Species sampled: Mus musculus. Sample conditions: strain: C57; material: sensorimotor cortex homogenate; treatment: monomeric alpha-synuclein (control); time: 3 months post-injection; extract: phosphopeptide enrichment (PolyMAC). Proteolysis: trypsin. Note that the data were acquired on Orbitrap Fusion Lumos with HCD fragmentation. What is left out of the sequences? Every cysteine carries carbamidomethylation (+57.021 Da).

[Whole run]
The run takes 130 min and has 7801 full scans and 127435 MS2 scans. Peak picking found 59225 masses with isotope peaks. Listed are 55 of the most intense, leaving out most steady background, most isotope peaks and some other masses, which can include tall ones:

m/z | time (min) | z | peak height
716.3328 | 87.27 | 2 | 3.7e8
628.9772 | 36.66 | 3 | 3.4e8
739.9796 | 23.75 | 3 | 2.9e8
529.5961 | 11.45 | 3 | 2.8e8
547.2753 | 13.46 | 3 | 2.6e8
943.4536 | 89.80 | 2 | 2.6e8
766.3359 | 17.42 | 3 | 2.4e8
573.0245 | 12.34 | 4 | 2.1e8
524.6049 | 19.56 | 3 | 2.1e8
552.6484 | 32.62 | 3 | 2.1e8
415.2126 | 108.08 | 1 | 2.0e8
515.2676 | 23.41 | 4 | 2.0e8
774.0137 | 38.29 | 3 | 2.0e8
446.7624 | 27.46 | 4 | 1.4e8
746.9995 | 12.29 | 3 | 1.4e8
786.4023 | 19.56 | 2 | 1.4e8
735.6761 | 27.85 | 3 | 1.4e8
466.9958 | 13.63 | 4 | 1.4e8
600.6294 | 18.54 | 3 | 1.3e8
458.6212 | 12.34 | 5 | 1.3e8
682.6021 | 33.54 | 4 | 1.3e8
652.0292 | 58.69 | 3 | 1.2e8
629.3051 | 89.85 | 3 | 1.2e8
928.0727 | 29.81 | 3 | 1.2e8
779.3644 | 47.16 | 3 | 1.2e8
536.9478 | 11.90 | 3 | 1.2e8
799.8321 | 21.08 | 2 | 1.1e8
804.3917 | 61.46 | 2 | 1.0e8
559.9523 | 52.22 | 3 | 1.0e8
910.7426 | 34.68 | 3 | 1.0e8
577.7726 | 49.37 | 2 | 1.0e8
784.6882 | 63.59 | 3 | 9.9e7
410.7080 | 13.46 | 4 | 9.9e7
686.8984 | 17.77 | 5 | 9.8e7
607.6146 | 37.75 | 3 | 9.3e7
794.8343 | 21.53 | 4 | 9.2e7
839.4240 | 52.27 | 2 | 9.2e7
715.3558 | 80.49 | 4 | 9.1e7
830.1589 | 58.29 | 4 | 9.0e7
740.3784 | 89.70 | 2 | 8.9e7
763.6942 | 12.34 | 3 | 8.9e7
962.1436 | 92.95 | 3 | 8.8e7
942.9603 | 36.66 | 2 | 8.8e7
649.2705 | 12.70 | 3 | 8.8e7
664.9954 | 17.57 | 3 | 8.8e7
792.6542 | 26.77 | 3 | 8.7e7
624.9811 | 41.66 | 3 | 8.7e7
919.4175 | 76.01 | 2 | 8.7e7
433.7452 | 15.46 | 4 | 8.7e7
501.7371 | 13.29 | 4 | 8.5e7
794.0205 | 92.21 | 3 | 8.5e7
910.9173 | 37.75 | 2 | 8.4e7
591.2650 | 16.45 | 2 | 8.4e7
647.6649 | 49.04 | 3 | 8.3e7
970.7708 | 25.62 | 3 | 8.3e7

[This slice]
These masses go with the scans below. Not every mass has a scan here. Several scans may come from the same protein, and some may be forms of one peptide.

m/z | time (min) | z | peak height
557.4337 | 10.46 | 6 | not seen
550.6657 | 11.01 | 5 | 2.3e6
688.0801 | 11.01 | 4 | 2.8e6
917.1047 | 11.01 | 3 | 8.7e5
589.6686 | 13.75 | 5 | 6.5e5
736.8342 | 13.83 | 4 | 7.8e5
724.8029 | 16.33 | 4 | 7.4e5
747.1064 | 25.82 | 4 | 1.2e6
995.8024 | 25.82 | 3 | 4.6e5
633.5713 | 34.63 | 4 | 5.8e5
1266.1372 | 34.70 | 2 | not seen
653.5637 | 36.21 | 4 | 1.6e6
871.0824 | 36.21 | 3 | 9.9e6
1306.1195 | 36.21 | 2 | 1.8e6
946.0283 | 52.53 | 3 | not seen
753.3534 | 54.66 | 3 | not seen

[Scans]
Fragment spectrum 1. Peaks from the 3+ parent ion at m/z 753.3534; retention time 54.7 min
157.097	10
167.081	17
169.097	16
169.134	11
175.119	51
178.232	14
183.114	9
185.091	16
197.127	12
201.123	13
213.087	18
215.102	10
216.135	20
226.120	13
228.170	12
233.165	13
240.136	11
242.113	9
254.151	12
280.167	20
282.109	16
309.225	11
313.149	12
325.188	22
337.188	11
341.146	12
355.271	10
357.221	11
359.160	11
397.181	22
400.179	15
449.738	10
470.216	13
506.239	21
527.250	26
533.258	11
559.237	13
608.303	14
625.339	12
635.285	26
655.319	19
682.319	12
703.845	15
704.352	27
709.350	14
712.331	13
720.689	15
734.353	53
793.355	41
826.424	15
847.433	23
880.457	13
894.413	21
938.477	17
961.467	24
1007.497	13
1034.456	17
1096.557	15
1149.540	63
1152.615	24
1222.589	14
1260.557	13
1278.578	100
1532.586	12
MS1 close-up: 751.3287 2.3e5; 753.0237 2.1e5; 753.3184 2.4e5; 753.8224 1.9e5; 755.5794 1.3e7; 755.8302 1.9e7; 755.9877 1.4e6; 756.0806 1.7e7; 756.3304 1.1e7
Peptide call: SKS(ph)DPSQLIQSLTPHSCHR (prob. 0.80) / S(ph)KSDPSQLIQSLTPHSCHR (prob. 0.10) / SKSDPS(ph)QLIQSLTPHSCHR (prob. 0.05)
Peak labels (top candidate): 175.119 [y1], 216.135 [b2], 313.149 [internal-PSQ], 397.181 [y6²⁺], 400.179 [b4-H3PO4], 559.237 [y4], 712.331 [b7-H3PO4], 720.689 [precursor-H3PO4³⁺], 793.355 [y6], 894.413 [y7], 938.477 [y16²⁺], 1007.497 [y8], 1222.589 [y10]
Another precursor seems to contribute: VKEGMNIVEAMER, charge 2, m/z 753.38; its peaks: 228.170 [b2], 506.239 [y4], 635.285 [y5], 734.353 [y6], 847.433 [y7], 1149.540 [y10]

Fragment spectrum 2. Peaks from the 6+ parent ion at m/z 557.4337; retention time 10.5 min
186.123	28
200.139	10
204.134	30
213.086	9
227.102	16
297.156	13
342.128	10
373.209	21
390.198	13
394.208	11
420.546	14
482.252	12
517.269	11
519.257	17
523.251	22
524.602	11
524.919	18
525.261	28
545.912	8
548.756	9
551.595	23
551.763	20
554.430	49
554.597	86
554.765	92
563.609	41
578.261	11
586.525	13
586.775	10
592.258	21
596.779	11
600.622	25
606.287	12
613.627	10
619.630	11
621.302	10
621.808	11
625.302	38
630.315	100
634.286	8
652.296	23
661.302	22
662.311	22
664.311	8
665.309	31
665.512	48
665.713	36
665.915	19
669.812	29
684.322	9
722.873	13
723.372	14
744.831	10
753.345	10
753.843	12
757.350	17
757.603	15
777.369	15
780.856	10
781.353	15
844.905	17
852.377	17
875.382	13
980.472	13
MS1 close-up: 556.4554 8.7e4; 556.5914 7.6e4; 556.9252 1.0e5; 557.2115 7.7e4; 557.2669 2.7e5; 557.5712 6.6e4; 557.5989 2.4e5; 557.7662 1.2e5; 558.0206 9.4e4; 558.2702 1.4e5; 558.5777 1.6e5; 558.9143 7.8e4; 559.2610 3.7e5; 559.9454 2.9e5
Peptide call: QGKPEEEAKPDEQGQDEGKPEKQGKSDGEGK (prob. 0.90)
Peak labels: 186.123 [y2-H2O], 200.139 [internal-AK], 204.134 [y2], 213.086 [internal-PD], 227.102 [internal-PE], 297.156 [b3-NH3], 342.128 [internal-PDE], 390.198 [y4], 394.208 [b4-NH3], 420.546 [y12³⁺], 482.252 [y14³⁺], 517.269 [y10²⁺], 523.251 [b5-NH3], 525.261 [y15³⁺], 554.430 [precursor-H2O⁶⁺], 554.597 [precursor-NH3⁶⁺], 554.765 [precursor-NH3⁶⁺+i], 563.609 [y16³⁺], 592.258 [y6], 596.779 [b11-NH3²⁺], 606.287 [y17³⁺], 621.302 [y12-H2O²⁺], 621.808 [y12-NH3²⁺], 625.302 [y18³⁺], 630.315 [y12²⁺], 652.296 [b6-NH3], 661.302 [b12-NH3²⁺], 669.812 [b12²⁺], 684.322 [internal-PEEEAK], 722.873 [y14²⁺], 723.372 [y14²⁺+i], 753.345 [b14-H2O²⁺], 753.843 [b14-NH3²⁺], 777.369 [y8], 844.905 [y16²⁺], 852.377 [b8-NH3], 875.382 [b16-NH3²⁺], 980.472 [b9-NH3]

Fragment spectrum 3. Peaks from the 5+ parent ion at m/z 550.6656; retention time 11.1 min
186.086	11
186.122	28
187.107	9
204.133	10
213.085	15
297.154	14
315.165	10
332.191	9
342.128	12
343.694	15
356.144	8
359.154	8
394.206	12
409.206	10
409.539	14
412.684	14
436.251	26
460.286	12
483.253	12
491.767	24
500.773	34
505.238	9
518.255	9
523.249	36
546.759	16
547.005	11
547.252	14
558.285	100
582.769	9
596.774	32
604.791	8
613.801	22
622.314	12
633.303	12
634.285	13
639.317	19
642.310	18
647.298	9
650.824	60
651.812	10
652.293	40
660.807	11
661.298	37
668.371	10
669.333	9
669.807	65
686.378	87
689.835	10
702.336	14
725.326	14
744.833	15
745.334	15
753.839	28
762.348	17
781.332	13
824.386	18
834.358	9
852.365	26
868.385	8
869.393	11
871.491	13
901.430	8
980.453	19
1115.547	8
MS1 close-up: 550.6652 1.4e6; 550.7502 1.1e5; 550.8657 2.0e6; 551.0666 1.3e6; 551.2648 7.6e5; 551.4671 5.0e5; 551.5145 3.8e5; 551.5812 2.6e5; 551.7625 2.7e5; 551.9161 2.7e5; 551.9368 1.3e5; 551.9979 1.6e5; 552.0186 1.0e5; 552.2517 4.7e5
Peptide call: (pyro)-QGKPEEEAKPDEQGQDEGKPEKQGK (prob. 0.99)
Peak labels: 186.086 [internal-QG], 186.122 [y2-H2O], 187.107 [y2-NH3], 204.133 [y2], 213.085 [internal-PD], 297.154 [b3], 315.165 [y3-NH3], 332.191 [y3], 342.128 [internal-PDE], 343.694 [y6²⁺], 356.144 [internal-PEE], 394.206 [b4], 436.251 [y8²⁺], 460.286 [y4], 483.253 [internal-PEKQ], 491.767 [y9-H2O²⁺], 500.773 [y9²⁺], 505.238 [b5-H2O], 523.249 [b5], 547.252 [precursor-NH3⁵⁺], 558.285 [y10²⁺], 596.774 [b11²⁺], 613.801 [y11-NH3²⁺], 622.314 [y11²⁺], 633.303 [y17³⁺], 634.285 [b6-H2O], 642.310 [y12-NH3²⁺], 650.824 [y12²⁺], 652.293 [b6], 661.298 [b12²⁺], 668.371 [y6-H2O], 686.378 [y6], 725.326 [b13²⁺], 744.833 [b14-H2O²⁺], 745.334 [b14-H2O²⁺+i], 753.839 [b14²⁺], 781.332 [b7], 834.358 [b8-H2O], 852.365 [b8], 868.385 [b24³⁺], 871.491 [y8], 980.453 [b9]

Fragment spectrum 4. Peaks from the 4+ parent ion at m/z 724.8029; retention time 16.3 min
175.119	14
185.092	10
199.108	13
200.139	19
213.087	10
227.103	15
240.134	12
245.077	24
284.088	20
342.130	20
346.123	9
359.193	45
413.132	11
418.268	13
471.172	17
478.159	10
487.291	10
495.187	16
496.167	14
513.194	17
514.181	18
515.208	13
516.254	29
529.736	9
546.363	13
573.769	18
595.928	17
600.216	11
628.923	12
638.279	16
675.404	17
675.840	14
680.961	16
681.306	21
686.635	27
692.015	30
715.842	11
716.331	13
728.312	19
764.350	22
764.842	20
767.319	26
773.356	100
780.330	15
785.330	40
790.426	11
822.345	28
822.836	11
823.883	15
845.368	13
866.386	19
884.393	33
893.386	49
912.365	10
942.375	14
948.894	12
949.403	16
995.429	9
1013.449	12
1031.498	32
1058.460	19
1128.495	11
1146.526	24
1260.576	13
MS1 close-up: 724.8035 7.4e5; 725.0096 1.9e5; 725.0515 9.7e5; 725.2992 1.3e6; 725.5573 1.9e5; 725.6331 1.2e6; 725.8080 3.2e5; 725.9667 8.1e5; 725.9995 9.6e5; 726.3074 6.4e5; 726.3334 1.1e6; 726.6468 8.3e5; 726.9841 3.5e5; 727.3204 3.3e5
Peptide call: EGKPEDEVEPEDEEKS(ph)DEEEKPDK (prob. 0.90)
Peak labels: 342.130 [internal-PED], 359.193 [y3], 471.172 [internal-PEDE], 487.291 [y4], 529.736 [y9-H3PO4²⁺], 600.216 [internal-PEDEE], 638.279 [b6-H2O], 728.312 [internal-PEDEEK], 767.319 [b7-H2O], 780.330 [y13-H3PO4²⁺], 785.330 [b7], 866.386 [b8-H2O], 884.393 [b8], 893.386 [y15-H3PO4²⁺], 942.375 [y15²⁺], 995.429 [b9-H2O], 1013.449 [b9], 1058.460 [y9-H3PO4]

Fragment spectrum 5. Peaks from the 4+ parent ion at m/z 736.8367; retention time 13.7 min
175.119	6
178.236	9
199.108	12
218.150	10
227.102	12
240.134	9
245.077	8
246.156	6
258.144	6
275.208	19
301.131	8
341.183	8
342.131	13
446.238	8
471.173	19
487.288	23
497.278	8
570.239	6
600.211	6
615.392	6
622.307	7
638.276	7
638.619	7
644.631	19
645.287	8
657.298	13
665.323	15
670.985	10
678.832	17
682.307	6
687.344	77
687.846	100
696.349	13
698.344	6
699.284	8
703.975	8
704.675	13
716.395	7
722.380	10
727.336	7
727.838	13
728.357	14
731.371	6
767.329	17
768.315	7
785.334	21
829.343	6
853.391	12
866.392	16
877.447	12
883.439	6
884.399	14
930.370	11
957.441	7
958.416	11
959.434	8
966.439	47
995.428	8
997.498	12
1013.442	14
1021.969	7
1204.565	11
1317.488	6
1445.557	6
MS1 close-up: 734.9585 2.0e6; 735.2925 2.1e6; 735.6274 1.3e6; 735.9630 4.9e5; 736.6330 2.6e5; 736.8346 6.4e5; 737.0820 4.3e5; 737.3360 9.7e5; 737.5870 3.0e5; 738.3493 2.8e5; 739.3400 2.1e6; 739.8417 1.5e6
Compared with scan 4, this peptide measures about 48.14 Da heavier. The peaks in common include scan 4's b7, b8 and b9. Moved by the same mass, divided by the ion's charge: scan 4's y15²⁺ to 966.439 (y16²⁺ here).
Peptide call: EGKPEDEVEPEDEEKSDEEEKPDKK (prob. 0.90)
Peak labels: 275.208 [y2], 341.183 [internal-KPD], 342.131 [internal-PED], 471.173 [internal-PEDE], 487.288 [y4], 570.239 [internal-PEDEV], 638.276 [b6-H2O], 644.631 [y16³⁺], 699.284 [internal-PEDEVE], 767.329 [b7-H2O], 768.315 [b7-NH3], 785.334 [b7], 853.391 [y14²⁺], 866.392 [b8-H2O], 884.399 [b8], 957.441 [y16-H2O²⁺], 966.439 [y16²⁺], 995.428 [b9-H2O], 1013.442 [b9], 1021.969 [y17-H2O²⁺], 1204.565 [y10]

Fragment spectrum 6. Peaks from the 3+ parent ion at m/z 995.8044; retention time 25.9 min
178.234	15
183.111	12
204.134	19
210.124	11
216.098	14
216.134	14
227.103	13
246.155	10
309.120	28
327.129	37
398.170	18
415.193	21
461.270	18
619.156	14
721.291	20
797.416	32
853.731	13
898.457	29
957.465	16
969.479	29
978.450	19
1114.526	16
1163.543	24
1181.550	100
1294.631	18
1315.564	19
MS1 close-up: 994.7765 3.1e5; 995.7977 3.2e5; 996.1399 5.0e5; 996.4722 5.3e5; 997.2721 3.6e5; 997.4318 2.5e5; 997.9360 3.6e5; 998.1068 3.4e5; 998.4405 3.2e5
Peptide call: QSQAQS(ph)KPTTPEKAELPN(deam)GDHAQSGLGK (prob. 0.90)
Peak labels: 204.134 [y2], 216.098 [b2], 227.103 [internal-PE], 327.129 [b3-NH3], 398.170 [b4-NH3], 415.193 [b4], 461.270 [y5], 797.416 [y8], 969.479 [y10], 1114.526 [b21-H3PO4²⁺], 1163.543 [b21²⁺], 1181.550 [y12], 1294.631 [y13]

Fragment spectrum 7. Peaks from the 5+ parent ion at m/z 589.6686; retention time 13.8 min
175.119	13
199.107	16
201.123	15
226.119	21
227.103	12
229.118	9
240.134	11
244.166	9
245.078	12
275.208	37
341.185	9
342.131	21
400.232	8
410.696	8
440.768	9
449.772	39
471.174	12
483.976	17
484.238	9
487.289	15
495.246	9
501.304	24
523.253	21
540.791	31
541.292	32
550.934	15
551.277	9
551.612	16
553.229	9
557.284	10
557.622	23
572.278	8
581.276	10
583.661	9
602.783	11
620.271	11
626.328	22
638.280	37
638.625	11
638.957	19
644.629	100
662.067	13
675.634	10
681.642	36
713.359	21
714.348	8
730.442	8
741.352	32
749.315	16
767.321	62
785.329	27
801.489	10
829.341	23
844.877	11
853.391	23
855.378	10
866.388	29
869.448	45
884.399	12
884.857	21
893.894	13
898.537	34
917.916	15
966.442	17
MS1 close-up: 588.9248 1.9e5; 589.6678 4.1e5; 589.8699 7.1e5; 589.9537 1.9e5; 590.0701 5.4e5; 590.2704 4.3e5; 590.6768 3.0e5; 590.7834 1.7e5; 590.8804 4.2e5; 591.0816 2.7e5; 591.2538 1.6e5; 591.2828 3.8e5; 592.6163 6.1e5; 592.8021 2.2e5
The same neutral mass as scan 5, in a different charge state and at about the same time. Shared peaks include scan 5's b7, b8, y2, y4, y14²⁺, y16²⁺ and y16³⁺.
Peptide call: EGKPEDEVEPEDEEKSDEEEKPDKK (prob. 0.90)
Peak labels: 275.208 [y2], 341.185 [internal-KPD], 342.131 [internal-PED], 471.174 [internal-PEDE], 484.238 [internal-EEKP], 487.289 [y4], 523.253 [b5-H2O], 602.783 [y10²⁺], 620.271 [b11²⁺], 638.280 [b6-H2O], 644.629 [y16³⁺], 767.321 [b7-H2O], 785.329 [b7], 844.877 [y14-NH3²⁺], 853.391 [y14²⁺], 866.388 [b8-H2O], 884.399 [b8], 917.916 [y15²⁺], 966.442 [y16²⁺]

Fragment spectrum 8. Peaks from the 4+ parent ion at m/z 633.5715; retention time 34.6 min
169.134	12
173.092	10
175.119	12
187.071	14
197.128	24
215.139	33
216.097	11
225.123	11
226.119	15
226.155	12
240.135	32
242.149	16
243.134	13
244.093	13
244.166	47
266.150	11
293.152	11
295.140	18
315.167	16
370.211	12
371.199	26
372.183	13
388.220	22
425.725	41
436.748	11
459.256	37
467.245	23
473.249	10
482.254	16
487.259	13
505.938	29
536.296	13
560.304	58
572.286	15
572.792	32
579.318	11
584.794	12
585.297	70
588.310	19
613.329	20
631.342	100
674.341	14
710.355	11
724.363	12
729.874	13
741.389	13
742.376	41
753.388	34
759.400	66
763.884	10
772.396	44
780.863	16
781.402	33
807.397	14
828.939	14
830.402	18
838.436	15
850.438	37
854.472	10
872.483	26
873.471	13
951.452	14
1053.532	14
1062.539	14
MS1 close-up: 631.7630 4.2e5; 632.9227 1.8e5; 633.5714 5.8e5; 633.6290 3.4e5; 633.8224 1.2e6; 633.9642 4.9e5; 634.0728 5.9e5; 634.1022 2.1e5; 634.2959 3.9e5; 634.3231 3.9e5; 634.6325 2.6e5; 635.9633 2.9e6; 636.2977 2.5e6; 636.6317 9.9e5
Peptide call: ELEKPMQSKPQS(ph)PVIQATAGSPK (prob. 0.65) / ELEKPMQS(ph)KPQSPVIQATAGSPK (prob. 0.35)
Peak labels (top candidate): 169.134 [internal-PV-CO], 173.092 [internal-AT], 197.128 [internal-PV], 215.139 [a2], 216.097 [internal-QS], 225.123 [b2-H2O], 226.119 [internal-PQ], 226.155 [y2-H2O], 242.149 [internal-IQ], 243.134 [b2], 244.166 [y2], 370.211 [y4-H2O], 388.220 [y4], 436.748 [y9²⁺], 459.256 [y5], 560.304 [y6], 572.286 [internal-PMQSK], 579.318 [b5-H2O], 613.329 [y7-H2O], 631.342 [y7], 710.355 [b6-H2O], 741.389 [y8-H2O], 742.376 [y8-NH3], 759.400 [y8], 780.863 [b13²⁺], 781.402 [b14-H3PO4²⁺], 830.402 [b14²⁺], 854.472 [y9-H2O], 872.483 [y9], 1053.532 [b9-H2O]

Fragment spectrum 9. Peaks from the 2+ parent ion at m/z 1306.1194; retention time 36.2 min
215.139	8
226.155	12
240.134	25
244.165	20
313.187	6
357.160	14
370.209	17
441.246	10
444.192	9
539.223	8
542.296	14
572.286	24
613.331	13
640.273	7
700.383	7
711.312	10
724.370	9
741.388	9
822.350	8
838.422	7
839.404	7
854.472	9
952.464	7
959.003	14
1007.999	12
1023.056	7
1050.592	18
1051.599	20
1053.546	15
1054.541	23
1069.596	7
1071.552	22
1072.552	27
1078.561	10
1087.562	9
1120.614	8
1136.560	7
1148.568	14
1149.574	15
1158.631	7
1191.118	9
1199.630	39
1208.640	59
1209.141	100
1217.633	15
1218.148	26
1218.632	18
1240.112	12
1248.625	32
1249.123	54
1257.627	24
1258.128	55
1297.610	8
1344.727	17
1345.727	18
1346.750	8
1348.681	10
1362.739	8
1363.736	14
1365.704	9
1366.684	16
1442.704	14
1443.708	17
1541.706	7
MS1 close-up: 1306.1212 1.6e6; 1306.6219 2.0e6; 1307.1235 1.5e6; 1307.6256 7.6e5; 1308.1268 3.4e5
Peptide call: ELEKPMQSKPQS(ph)PVIQATAGS(ph)PK (prob. 0.85)
Peak labels: 215.139 [a2], 226.155 [y2-H2O], 244.165 [y2], 313.187 [y3-H3PO4], 357.160 [internal-PMQ], 370.209 [y4-H3PO4], 441.246 [y5-H3PO4], 444.192 [internal-PMQS], 539.223 [y5], 542.296 [y6-H3PO4], 572.286 [internal-PMQSK], 613.331 [y7-H3PO4], 640.273 [y6], 711.312 [y7], 741.388 [y8-H3PO4], 822.350 [y8-NH3], 838.422 [b7-H2O], 839.404 [b7-NH3], 854.472 [y9-H3PO4], 952.464 [y9], 1050.592 [y11-H3PO4], 1051.599 [y11-H3PO4+i], 1053.546 [b9-H2O], 1054.541 [b9-NH3], 1071.552 [b9], 1072.552 [b9+i], 1148.568 [y11], 1149.574 [y11+i], 1297.610 [precursor-NH3²⁺], 1365.704 [b12-H3PO4], 1442.704 [y14-H3PO4], 1443.708 [y14-H3PO4+i]

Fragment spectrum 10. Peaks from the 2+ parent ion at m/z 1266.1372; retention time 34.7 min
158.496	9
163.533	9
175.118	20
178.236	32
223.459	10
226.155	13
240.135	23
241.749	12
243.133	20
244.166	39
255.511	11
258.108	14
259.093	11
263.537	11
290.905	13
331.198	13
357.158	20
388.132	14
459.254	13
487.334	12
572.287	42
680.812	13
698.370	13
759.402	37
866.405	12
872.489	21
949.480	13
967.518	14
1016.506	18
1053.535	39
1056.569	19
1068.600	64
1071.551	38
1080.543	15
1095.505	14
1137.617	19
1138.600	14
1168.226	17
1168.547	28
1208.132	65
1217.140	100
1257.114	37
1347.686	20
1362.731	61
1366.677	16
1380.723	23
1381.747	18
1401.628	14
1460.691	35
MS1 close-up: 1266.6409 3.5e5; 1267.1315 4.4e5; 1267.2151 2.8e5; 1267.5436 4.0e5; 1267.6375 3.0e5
Relative to scan 9, the neutral mass is about 79.96 Da lighter. The peaks in common include that scan's b9 and y2. Shifted by that mass: that scan's y5 to 459.254, y9 to 872.489, y11 to 1068.600.
Peptide call: ELEKPMQSKPQS(ph)PVIQATAGSPK (prob. 0.99)
Peak labels: 226.155 [y2-H2O], 243.133 [b2], 244.166 [y2], 331.198 [y3], 357.158 [internal-PMQ], 459.254 [y5], 572.287 [internal-PMQSK], 759.402 [y8], 872.489 [y9], 967.518 [y19-H3PO4²⁺], 1016.506 [y19²⁺], 1053.535 [b9-H2O], 1068.600 [y11], 1071.551 [b9], 1080.543 [y20²⁺], 1137.617 [y12-H3PO4], 1217.140 [precursor-H3PO4²⁺], 1257.114 [precursor-H2O²⁺], 1362.731 [y14-H3PO4], 1460.691 [y14]

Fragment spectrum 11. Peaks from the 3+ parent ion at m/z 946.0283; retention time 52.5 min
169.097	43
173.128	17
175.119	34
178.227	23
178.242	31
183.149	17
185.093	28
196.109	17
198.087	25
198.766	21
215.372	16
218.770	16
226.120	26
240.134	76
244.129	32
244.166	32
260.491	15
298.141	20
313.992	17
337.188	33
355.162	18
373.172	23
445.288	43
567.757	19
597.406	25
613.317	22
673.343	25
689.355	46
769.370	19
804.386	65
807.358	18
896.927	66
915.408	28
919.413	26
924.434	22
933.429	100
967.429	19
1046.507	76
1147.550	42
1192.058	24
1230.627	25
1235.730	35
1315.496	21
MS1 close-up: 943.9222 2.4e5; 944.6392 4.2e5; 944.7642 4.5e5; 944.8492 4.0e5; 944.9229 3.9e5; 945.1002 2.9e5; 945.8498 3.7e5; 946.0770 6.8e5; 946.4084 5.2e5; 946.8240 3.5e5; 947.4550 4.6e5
Peptide call: unknown

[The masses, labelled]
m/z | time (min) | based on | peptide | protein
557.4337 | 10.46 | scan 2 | QGKPEEEAKPDEQGQDEGKPEKQGKSDGEGK | Tceal3
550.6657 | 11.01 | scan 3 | (pyro)-QGKPEEEAKPDEQGQDEGKPEKQGK | Tceal3
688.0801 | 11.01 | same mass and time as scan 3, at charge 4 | (pyro)-QGKPEEEAKPDEQGQDEGKPEKQGK | Tceal3
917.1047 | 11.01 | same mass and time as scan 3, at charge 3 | (pyro)-QGKPEEEAKPDEQGQDEGKPEKQGK | Tceal3
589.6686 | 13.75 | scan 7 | EGKPEDEVEPEDEEKSDEEEKPDKK | a variant or close relative of Tceal3
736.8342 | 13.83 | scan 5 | EGKPEDEVEPEDEEKSDEEEKPDKK | a variant or close relative of Tceal3
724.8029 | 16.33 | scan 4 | EGKPEDEVEPEDEEKS(ph)DEEEKPDK | a variant or close relative of Tceal3
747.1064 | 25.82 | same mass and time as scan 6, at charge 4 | QSQAQS(ph)KPTTPEKAELPN(deam)GDHAQSGLGK | Arfgef2
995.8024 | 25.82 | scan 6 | QSQAQS(ph)KPTTPEKAELPN(deam)GDHAQSGLGK | Arfgef2
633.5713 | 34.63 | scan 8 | ELEKPMQSKPQS(ph)PVIQATAGSPK (site uncertain) | Arfgef2
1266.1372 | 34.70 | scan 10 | ELEKPMQSKPQS(ph)PVIQATAGSPK | Arfgef2
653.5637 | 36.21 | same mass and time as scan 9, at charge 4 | ELEKPMQSKPQS(ph)PVIQATAGS(ph)PK | Arfgef2
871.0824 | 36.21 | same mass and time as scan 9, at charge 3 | ELEKPMQSKPQS(ph)PVIQATAGS(ph)PK | Arfgef2
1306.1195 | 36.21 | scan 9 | ELEKPMQSKPQS(ph)PVIQATAGS(ph)PK | Arfgef2
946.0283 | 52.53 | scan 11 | no label | -
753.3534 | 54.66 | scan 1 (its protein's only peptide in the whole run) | SKS(ph)DPSQLIQSLTPHSCHR (site uncertain) | Tnfaip3 (rests on one peptide)

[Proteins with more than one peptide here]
- Scans 2, 3, 4, 5 and 7: 4 peptides of Transcription elongation factor A protein-like 3 (Tceal3, Q8R0A5) or of its close relatives.
- Scans 6, 8, 9 and 10: 2 peptides of Brefeldin A-inhibited guanine nucleotide-exchange protein 2 (Arfgef2, A2A5R2). These scans cover residues 207-229 and 235-262 of its 1792 residues.